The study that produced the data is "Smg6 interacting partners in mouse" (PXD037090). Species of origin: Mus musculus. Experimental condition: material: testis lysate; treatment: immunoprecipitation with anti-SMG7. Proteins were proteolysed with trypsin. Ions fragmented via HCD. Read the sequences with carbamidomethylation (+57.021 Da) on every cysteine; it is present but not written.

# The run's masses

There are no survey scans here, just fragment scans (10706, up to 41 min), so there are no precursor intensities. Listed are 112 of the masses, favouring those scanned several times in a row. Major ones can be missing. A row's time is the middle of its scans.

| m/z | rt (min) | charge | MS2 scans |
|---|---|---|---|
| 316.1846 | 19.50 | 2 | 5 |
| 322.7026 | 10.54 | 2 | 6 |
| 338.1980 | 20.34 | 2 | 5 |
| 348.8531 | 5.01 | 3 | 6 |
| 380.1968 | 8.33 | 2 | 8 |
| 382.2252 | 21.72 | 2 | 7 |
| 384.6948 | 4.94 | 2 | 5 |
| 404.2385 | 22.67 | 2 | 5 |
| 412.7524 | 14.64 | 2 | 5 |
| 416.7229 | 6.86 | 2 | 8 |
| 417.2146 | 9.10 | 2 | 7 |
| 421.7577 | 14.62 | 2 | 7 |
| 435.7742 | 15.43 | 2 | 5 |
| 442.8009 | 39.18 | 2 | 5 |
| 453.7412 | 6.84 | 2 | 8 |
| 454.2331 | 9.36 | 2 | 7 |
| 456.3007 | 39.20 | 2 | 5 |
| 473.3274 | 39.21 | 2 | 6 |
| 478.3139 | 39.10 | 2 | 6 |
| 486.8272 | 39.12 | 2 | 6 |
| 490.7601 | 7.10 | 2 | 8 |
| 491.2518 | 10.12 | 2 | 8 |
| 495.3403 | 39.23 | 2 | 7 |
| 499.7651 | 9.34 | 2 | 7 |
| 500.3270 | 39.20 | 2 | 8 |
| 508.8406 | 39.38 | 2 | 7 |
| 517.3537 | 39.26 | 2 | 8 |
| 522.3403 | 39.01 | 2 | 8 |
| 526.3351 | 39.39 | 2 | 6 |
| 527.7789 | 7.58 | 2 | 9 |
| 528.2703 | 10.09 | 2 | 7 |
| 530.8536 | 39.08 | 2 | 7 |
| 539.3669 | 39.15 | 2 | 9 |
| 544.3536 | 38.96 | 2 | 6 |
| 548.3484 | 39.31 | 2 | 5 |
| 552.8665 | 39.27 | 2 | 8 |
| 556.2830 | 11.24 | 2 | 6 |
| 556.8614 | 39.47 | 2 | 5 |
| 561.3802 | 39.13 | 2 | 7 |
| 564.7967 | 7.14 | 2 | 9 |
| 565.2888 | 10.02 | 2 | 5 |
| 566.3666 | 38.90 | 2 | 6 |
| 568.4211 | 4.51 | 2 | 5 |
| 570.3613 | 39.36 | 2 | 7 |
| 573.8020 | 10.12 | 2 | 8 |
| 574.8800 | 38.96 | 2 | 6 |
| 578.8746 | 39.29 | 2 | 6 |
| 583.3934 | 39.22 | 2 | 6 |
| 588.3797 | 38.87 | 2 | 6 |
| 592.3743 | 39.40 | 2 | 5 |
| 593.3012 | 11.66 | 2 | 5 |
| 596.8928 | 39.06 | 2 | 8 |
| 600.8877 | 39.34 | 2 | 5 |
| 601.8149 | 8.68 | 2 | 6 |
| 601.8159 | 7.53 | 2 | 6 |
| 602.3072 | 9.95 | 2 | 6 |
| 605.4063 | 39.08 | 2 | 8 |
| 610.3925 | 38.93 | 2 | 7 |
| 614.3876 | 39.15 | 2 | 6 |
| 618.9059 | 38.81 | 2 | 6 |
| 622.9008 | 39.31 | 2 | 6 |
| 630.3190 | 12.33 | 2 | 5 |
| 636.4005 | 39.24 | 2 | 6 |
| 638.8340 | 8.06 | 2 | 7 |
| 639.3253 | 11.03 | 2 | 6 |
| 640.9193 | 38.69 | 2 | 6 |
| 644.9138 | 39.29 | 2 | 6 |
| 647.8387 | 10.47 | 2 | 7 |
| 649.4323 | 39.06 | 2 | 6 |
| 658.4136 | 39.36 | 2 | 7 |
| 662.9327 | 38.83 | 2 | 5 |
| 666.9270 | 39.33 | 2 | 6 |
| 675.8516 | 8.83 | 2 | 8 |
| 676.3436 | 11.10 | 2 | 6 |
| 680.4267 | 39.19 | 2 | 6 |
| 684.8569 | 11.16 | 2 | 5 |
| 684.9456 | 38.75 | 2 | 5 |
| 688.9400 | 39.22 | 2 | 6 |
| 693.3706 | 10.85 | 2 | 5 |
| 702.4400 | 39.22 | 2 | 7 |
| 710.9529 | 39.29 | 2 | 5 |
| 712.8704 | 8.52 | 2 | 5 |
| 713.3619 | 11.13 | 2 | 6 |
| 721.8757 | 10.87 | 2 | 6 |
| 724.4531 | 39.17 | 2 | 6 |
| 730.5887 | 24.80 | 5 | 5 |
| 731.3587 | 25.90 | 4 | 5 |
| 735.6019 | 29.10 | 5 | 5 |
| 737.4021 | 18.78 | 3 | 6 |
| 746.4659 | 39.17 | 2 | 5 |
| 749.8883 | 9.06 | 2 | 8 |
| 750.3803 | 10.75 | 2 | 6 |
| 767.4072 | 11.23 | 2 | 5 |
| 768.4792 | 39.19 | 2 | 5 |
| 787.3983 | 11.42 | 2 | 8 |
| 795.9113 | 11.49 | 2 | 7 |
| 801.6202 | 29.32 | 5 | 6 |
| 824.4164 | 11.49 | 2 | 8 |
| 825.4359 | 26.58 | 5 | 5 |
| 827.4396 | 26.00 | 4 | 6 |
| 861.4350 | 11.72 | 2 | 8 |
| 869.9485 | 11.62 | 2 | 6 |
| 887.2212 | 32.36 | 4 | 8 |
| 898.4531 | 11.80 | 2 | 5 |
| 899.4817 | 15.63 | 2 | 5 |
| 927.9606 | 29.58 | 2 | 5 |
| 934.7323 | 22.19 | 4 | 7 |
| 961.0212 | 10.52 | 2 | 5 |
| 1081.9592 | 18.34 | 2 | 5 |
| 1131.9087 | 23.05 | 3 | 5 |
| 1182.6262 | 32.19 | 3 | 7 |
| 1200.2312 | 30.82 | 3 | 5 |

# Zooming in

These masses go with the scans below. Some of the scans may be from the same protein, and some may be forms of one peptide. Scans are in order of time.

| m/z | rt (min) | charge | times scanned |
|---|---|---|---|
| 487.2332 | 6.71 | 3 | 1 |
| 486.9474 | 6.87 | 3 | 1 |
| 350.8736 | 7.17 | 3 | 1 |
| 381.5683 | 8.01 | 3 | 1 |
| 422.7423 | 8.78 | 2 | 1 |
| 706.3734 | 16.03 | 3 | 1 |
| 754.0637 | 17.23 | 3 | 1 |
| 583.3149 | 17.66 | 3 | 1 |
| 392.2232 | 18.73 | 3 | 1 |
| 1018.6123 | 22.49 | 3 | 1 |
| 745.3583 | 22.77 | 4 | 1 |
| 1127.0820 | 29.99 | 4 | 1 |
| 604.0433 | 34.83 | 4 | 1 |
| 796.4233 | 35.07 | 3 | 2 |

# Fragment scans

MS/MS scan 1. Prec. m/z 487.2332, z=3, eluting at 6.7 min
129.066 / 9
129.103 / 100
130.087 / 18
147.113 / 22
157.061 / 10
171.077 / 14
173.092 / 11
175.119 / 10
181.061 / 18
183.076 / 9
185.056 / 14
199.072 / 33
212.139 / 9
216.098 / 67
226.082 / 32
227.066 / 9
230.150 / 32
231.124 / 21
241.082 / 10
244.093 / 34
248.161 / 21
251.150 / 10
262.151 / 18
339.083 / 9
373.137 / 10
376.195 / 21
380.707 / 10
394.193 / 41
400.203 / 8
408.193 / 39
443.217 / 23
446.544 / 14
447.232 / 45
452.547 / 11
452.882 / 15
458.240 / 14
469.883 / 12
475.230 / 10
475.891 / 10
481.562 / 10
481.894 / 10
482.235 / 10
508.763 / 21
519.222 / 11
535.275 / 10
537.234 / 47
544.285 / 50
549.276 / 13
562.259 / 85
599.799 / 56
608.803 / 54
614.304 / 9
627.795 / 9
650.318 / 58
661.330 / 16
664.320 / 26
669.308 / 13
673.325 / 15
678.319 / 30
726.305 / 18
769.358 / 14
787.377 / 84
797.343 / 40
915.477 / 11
Interpretation: NEEATKHLECTK (almost certain, 99%)
Protein: RNA-binding protein FXR1 (Fxr1, Q61584)
Peak assignments: y1-18 (129.10), y6 (787.38), a2 (216.10), y5 (650.32), y10-18^2 (599.80), y10^2 (608.80), y9^2 (544.29), y4 (537.23), y6^2 (394.19), y3 (408.19), b2 (244.09), b2-18 (226.08), y2-18 (230.15), y11-18^2 (664.32), y1 (147.11), y2 (248.16), y8^2 (508.76), y1-17 (130.09), y7^2 (458.24), y4-18 (519.22), int AT (173.09), y7 (915.48), y9-18^2 (535.28), precursor-17^3 13C (481.89), b3 (373.14), precursor-17^3 (481.56), int HL (251.15), b2-17 (227.07)

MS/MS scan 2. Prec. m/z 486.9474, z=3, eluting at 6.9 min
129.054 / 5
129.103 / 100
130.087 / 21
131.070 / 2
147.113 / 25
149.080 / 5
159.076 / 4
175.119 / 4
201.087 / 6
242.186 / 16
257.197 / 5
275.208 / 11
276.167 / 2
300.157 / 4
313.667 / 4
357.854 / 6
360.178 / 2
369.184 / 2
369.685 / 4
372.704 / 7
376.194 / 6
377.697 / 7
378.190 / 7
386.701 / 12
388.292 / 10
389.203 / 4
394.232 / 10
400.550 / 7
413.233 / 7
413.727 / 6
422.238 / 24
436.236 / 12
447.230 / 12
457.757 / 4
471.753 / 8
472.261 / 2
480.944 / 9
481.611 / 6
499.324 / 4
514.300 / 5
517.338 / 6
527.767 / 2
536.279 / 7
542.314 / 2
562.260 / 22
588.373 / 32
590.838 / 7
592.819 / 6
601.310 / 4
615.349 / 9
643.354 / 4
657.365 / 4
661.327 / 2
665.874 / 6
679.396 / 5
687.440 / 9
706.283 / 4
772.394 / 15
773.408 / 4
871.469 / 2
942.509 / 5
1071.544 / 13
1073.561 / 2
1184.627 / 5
Interpretation: SVSCLKPVAIVGTK (about even, 40%)
Peak assignments: y1-18 (129.10), y6 (588.37), y1 (147.11), y1-17 (130.09), b7 (772.39), b7^2 (386.70), b8^2 (436.24), y7 (687.44), precursor-18^3 (480.94), b9^2 (471.75), b7-17^2 (378.19), b7-18^2 (377.70), y5 (517.34), b9 (942.51), y5-18 (499.32), b8 (871.47)

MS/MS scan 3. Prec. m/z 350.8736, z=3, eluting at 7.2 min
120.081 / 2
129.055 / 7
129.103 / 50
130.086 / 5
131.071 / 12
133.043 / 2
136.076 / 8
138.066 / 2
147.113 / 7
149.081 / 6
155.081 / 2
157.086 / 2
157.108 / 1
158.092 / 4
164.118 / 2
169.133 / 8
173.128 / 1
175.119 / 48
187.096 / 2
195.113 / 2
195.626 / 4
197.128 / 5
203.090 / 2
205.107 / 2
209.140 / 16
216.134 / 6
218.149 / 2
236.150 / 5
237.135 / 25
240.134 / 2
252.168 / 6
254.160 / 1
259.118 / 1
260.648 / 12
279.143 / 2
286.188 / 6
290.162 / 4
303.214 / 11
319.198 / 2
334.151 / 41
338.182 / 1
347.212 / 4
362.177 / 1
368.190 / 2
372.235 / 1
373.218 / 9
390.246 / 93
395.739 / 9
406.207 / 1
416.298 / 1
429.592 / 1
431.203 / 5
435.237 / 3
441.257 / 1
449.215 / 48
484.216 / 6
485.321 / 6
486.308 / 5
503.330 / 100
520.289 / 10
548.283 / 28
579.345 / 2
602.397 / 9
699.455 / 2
Interpretation: HVDPVISKR (almost certain, 99%)
Protein: Ensconsin (Map7, O88735)
Peak assignments: y4 (503.33), y3 (390.25), b4 (449.22), y1 (175.12), b3-18 (334.15), b5 (548.28), b2 (237.14), a2 (209.14), y2 (303.21), a5 (520.29), y3-17 (373.22), y5 (602.40), int PV-28 (169.13), y4^2 (252.17), int SK (216.13), y4-18 (485.32), y2-17 (286.19), b4-18 (431.20), y4-17 (486.31), int PV (197.13), y1-17 (158.09), y3^2 (195.63), y6 (699.46), y3-18 (372.24), y1-18 (157.11)

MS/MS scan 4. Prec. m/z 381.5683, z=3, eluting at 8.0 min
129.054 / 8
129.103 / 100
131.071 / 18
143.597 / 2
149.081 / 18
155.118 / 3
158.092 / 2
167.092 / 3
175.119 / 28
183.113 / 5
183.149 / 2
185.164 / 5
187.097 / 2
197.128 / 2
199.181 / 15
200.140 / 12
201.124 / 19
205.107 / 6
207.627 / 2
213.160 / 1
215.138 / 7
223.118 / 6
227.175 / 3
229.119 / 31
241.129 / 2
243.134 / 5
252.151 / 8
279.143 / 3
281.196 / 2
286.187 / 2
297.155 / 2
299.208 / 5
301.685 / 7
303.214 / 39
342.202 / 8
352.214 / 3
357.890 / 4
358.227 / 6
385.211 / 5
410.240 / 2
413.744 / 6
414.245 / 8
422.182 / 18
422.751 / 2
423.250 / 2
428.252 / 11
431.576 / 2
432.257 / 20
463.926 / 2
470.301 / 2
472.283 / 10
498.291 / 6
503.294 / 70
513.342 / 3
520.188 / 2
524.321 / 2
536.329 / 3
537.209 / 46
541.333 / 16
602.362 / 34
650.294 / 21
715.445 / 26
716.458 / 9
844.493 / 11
Interpretation: AKVEIVAEKR (almost certain, 99%)
Protein: Protein ITPRID2 (Itprid2, Q922B9)
Peak assignments: y4 (503.29), y2 (303.21), y5 (602.36), int VE (229.12), y1 (175.12), y6 (715.45), y3 (432.26), int VE-28 (201.12), b5 (541.33), b2 (200.14), b4 (428.25), y7 (844.49), y8^2 (472.28), int VEI (342.20), y4^2 (252.15), y3-18 (414.25), y5^2 (301.69), int EI-28 (215.14), y7-18^2 (413.74), y6^2 (358.23), int EI (243.13), b2-17 (183.11), b3 (299.21), int IV-28 (185.16), y9^3 (357.89), y9^2 (536.33), a5 (513.34), int KVEI (470.30), b3-18 (281.20), y2-17 (286.19), y1-17 (158.09), y3-18^2 (207.63), y2-17^2 (143.60), b4-18 (410.24), y7^2 (422.75), int IV (213.16)

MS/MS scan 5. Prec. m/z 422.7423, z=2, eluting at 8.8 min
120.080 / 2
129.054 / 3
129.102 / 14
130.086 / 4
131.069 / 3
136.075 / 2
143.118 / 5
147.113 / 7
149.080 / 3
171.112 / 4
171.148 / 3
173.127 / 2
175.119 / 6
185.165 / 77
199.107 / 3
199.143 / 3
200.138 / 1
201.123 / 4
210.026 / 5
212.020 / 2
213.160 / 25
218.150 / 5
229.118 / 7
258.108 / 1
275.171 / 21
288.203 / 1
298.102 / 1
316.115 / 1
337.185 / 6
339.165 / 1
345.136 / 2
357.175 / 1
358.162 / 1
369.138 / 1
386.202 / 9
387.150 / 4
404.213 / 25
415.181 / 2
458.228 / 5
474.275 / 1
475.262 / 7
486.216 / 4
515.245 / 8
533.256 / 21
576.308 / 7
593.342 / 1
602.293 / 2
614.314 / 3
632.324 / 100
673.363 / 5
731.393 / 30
Interpretation: IVVEEGAK (almost certain, 99%)
Protein: Pyruvate dehydrogenase protein X component, mitochondrial (Pdhx, Q8BKZ9)
Peak assignments: y6 (632.32), a2 (185.17), y7 (731.39), b2 (213.16), y4 (404.21), y5 (533.26), y3 (275.17), y1-18 (129.10), y4-18 (386.20), y5-18 (515.25), int VE (229.12), y1 (147.11), y2 (218.15), int EEGA (387.15), y2-17 (201.12), y1-17 (130.09), int VV-28 (171.15), y6-18 (614.31), int VV (199.14), int VEEG (415.18), int EEG (316.12), int EEG-18 (298.10), int EGA (258.11), y2-18 (200.14), int VEE (358.16)

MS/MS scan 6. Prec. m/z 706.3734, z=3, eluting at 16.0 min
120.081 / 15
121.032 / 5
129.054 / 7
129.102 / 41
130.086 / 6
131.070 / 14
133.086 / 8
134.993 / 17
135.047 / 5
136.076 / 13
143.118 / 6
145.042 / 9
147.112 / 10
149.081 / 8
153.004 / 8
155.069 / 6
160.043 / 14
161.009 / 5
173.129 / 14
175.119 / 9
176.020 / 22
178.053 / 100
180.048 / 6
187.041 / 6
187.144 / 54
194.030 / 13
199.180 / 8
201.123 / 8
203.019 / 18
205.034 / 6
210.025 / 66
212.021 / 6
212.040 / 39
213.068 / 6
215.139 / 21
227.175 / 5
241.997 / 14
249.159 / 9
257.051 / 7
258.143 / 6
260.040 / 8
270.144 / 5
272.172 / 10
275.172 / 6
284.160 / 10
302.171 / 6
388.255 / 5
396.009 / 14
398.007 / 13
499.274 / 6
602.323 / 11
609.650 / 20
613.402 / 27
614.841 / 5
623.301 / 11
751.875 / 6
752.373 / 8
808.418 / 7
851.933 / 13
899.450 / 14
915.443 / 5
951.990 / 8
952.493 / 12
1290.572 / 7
Interpretation: TLSISLSEDGGGGKSDPKLQK (highly likely, 90%)
Protein: Protein ITPRID2 (Itprid2, Q922B9)
Peak assignments: a2 (187.14), y1-18 (129.10), y5 (613.40), b2 (215.14), y17^2 (851.93), y19^2 13C (952.49), b3-18 (284.16), y1 (147.11), y15^2 13C (752.37), y19^2 (951.99), y16^2 (808.42), y15^2 (751.88), y1-17 (130.09), b3 (302.17), y2-17 (258.14), y2 (275.17), y3 (388.26)

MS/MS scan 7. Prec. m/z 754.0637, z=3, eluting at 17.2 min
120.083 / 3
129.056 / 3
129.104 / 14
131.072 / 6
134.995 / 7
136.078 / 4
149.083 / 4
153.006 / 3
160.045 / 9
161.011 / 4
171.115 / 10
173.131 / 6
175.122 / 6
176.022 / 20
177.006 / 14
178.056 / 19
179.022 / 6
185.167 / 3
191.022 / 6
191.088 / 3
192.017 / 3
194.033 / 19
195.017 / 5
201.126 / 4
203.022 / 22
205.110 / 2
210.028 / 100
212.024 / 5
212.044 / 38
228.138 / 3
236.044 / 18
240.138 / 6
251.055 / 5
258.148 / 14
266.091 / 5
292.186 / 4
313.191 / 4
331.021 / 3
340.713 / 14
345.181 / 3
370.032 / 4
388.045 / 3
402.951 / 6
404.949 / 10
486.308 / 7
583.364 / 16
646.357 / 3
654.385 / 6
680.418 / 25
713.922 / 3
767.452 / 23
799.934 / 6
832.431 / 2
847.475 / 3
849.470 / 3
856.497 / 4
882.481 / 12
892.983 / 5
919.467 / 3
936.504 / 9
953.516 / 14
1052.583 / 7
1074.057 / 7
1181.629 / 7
Interpretation: IGSMSSVTSTKEVADSPPPLTR (highly likely, 90%)
Protein: Protein ITPRID2 (Itprid2, Q922B9)
Peak assignments: y6 (680.42), y7 (767.45), y5 (583.36), b3 (258.15), y9 (953.52), y6^2 (340.71), y8 (882.48), b2 (171.12), y18^2 (936.50), y10 (1052.58), y4 (486.31), y11 (1181.63), y21^2 (1074.06), b3-18 (240.14), y15^2 (799.93), y1 (175.12), y17^2 (892.98), y5^2 (292.19), y12-18^2 (646.36), y16^2 (849.47)

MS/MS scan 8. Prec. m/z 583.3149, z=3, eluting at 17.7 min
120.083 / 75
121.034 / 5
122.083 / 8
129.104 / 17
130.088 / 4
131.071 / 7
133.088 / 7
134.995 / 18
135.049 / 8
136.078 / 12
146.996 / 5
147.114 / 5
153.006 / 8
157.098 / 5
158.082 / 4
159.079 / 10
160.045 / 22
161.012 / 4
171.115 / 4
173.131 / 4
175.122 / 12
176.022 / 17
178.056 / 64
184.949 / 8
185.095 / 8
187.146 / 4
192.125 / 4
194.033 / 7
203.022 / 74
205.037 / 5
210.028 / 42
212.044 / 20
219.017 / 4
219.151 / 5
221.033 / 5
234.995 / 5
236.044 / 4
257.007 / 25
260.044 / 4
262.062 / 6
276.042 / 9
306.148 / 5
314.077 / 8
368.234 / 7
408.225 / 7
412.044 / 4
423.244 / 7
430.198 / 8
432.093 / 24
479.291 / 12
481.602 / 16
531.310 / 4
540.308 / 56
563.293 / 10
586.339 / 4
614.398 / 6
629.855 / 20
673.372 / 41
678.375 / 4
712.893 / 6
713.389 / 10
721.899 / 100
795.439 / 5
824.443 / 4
Interpretation: TGFPSSVDRVNTALQR (highly likely, 90%)
Protein: Protein ITPRID2 (Itprid2, Q922B9)
Peak assignments: y13^2 (721.90), immonium F (120.08), y12^2 (673.37), y11^2 (629.86), y13^3 (481.60), y8^2 (479.29), y1 (175.12), b2 (159.08), y13-17^2 (713.39), y13-18^2 (712.89), b3 (306.15), y14^2 (795.44), y10^2 (586.34)

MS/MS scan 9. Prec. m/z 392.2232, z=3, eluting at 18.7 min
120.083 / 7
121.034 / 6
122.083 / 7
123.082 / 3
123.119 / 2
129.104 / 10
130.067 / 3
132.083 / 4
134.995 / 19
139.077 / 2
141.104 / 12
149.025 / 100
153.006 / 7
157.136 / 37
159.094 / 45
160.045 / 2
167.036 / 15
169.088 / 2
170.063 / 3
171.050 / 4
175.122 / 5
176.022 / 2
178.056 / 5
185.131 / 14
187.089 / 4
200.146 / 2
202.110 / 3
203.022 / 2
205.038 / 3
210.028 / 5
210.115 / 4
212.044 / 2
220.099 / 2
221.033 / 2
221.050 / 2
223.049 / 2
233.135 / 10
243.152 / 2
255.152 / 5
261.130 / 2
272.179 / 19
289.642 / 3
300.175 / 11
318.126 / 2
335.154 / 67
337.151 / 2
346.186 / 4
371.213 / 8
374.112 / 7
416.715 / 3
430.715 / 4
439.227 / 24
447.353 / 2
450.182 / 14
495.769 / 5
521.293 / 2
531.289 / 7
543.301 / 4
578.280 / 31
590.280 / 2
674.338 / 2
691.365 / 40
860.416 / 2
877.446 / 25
Interpretation: IAIWLKDCR (highly likely, 90%)
Protein: Protein ITPRID2 (Itprid2, Q922B9)
Peak assignments: y2 (335.15), immonium W (159.09), y5 (691.37), a2 (157.14), y4 (578.28), y6 (877.45), y6^2 (439.23), int IW-28 (272.18), b2 (185.13), y3 (450.18), int IW (300.18), int AIW (371.21), y8^2 (531.29), y1 (175.12), y7^2 (495.77), y5^2 (346.19), y6-17^2 (430.72), int WLKD (543.30), y4^2 (289.64), y5-17 (674.34), y6-17 (860.42), y2-17 (318.13)

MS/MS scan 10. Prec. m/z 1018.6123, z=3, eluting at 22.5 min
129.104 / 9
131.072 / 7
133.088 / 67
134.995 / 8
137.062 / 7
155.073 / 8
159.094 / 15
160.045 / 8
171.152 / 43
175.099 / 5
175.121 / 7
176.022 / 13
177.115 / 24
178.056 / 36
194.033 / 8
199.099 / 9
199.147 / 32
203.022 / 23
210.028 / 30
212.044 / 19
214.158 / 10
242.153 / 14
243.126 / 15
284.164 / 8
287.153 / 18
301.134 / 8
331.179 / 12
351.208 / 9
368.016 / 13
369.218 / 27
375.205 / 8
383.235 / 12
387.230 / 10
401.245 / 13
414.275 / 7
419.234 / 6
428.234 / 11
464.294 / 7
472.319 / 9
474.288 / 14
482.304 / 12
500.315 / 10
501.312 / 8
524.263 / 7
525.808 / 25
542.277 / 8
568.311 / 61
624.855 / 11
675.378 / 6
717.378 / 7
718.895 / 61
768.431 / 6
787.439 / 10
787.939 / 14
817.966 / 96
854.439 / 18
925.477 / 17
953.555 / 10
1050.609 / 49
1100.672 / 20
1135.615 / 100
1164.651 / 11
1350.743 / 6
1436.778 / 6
Interpretation: not identified

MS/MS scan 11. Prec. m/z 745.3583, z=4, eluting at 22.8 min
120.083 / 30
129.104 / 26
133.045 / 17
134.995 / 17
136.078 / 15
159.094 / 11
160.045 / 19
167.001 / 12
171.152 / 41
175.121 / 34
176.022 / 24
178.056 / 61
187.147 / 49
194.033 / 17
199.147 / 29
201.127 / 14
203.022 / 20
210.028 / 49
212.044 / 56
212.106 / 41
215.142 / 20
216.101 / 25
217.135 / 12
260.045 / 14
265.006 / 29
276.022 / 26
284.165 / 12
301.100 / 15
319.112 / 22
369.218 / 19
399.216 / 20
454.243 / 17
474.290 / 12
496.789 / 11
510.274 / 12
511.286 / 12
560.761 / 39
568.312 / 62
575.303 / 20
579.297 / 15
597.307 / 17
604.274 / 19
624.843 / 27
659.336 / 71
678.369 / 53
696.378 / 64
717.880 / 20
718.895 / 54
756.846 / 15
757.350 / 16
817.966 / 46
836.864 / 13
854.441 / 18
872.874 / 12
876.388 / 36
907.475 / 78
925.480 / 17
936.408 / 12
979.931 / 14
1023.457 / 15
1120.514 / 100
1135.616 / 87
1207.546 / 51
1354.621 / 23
Interpretation: TLSAHSVPNISGAACSAFSPFGCPYSHR (highly likely, 90%)
Protein: Protein ITPRID2 (Itprid2, Q922B9)
Peak assignments: y9 (1120.51), b9 (907.48), y5 (659.34), b7 (696.38), b7-18 (678.37), y10 (1207.55), a2 (187.15), int PN (212.11), y9^2 (560.76), y7 (876.39), y1 (175.12), immonium F (120.08), int SGA (216.10), y11 (1354.62), int ACS (319.11), b2 (215.14), y3 (399.22), y10^2 (604.27), immonium C(cam) (133.05), b6 (597.31), b9^2 (454.24), y13^2 13C (757.35), b6-18 (579.30), y8 (1023.46), int ACS-18 (301.10), y13^2 (756.85), immonium Y (136.08), y18^2 (979.93), int LS (201.13), y14^2 (836.86), y17^2 (936.41), b3-18 (284.17), b5 (510.27)

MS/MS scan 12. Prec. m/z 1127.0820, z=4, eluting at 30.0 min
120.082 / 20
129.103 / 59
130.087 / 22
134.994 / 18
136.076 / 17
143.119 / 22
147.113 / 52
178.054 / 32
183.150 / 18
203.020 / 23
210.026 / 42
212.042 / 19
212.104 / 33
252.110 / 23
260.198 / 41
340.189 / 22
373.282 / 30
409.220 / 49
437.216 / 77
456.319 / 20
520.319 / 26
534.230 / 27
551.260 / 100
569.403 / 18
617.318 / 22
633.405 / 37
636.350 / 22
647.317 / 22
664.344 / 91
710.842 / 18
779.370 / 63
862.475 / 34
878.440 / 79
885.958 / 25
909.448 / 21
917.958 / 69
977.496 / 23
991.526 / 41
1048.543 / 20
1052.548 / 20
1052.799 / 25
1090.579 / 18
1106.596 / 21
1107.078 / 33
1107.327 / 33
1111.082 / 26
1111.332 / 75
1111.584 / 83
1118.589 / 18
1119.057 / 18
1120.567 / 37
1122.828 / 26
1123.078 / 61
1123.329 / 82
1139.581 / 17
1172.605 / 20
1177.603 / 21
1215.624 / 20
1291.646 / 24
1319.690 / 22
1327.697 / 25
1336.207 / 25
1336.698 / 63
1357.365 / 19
Interpretation: LGEHNIDVLEGNEQFINAAK[Methyl]IITHPNFNGNTLDNDIM[Oxidation]LIK (more likely than not, 70%) or LGEHNIDVLEGNE[Methyl]QFINAAKIITHPNFNGNTLDNDIM[Oxidation]LIK (less likely, 5%)
Protein: Trypsin (P00761, Sus scrofa), a common contaminant, if the peptide is right
Peak assignments (top candidate): b5 (551.26), b6 (664.34), precursor-64^4 13C2 (1111.58), precursor-17^4 13C2 (1123.33), b8 (878.44), b4 (437.22), precursor-64^4 13C (1111.33), y16^2 (917.96), b7 (779.37), b24^2 13C (1336.70), precursor-17^4 13C (1123.08), y1-18 (129.10), y1 (147.11), a4 (409.22), b9 (991.53), y2 (260.20), y5 (633.41), b10 (1120.57), y7 (862.48), int PN (212.10), y3 (373.28), b5-17 (534.23), precursor-17^4 (1122.83), y4 (520.32), precursor-64^4 (1111.08), b24-17^2 (1327.70), b24^2 (1336.21), y16-64^2 (885.96), y8 (977.50), int HN (252.11), a6 (636.35), y1-17 (130.09), b6-17 (647.32), a2 (143.12), y16-17^2 (909.45), b28^3 (1048.54), y4-64 (456.32), immonium F (120.08), y5-64 (569.40), y9 (1090.58), b13^2 (710.84)

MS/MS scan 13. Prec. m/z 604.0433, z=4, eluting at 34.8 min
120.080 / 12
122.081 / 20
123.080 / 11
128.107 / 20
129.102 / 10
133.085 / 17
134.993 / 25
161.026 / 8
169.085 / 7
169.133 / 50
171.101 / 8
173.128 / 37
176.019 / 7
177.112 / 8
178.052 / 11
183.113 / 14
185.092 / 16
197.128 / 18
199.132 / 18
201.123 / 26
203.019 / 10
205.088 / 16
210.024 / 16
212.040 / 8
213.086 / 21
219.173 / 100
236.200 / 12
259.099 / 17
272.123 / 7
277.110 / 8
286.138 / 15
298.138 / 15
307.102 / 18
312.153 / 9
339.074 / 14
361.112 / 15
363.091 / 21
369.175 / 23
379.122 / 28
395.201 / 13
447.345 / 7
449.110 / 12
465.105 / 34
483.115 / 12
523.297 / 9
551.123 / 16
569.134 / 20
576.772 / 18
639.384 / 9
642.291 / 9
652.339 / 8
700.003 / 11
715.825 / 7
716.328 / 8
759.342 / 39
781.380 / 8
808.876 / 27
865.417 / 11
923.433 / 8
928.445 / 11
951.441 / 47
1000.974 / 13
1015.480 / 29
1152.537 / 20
Interpretation: VTDPVGDIVSFMHSFEEKYGR (almost certain, 99%)
Protein: FAS-associated factor 2 (Faf2, Q3TDN2)
Peak assignments: y16^2 (951.44), y12^2 (759.34), a2 (173.13), y8 (1015.48), y13^2 (808.88), b2 (201.12), int DPVG (369.18), y9 (1152.54), y9^2 (576.77), int GDI (286.14), b3-18 (298.14), b2-18 (183.11), y17^2 (1000.97), y3 (395.20), immonium F (120.08), y14^2 (865.42), y7 (928.45), y18^3 (700.00), y10^2 (642.29), int DPV (312.15), y4 (523.30), y5 (652.34), y11^2 13C (716.33), y6 (781.38), y11^2 (715.83), int VGD (272.12)

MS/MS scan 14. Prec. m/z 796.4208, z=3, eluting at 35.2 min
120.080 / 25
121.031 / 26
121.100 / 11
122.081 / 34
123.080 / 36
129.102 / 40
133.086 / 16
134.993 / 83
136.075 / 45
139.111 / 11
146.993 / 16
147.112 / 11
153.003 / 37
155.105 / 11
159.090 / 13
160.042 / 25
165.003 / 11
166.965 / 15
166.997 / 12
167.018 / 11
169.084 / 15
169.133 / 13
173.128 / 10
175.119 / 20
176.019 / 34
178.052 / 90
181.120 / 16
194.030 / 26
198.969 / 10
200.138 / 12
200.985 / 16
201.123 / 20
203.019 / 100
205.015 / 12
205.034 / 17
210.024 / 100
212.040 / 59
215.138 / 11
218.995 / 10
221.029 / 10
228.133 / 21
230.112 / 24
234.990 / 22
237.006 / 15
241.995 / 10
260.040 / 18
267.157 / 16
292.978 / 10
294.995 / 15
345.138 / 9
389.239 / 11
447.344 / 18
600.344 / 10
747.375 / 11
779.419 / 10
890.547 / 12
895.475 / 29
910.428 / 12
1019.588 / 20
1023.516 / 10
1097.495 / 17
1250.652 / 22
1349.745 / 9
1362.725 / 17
Interpretation: unassigned

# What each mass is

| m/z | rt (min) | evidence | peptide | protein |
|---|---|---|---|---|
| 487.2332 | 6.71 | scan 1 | NEEATKHLECTK | Fxr1 |
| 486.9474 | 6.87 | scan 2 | SVSCLKPVAIVGTK (only a guess) | - |
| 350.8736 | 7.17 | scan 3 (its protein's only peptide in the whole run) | HVDPVISKR | Map7 (rests on one peptide) |
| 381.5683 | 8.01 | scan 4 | AKVEIVAEKR | Itprid2 |
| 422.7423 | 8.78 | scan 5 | IVVEEGAK | Pdhx |
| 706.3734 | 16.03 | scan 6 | TLSISLSEDGGGGKSDPKLQK | Itprid2 |
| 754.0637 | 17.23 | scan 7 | IGSMSSVTSTKEVADSPPPLTR | Itprid2 |
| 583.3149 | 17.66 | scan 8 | TGFPSSVDRVNTALQR | Itprid2 |
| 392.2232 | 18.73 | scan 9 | IAIWLKDCR | Itprid2 |
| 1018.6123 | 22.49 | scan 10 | no label | - |
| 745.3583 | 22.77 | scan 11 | TLSAHSVPNISGAACSAFSPFGCPYSHR | Itprid2 |
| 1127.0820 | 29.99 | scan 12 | LGEHNIDVLEGNEQFINAAK[Methyl]IITHPNFNGNTLDNDIM[Oxidation]LIK (uncertain) | Trypsin (P00761) of Sus scrofa, a contaminant, if the peptide is right |
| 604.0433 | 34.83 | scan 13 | VTDPVGDIVSFMHSFEEKYGR | Faf2 |
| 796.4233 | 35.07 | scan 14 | no label | - |

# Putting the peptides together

- Scans 4, 6, 7, 8, 9 and 11: 6 peptides of Protein ITPRID2 (Itprid2, Q922B9). These scans cover residues 76-84, 266-287, 324-344, 579-588, 681-696 and 861-888 of its 1252 residues.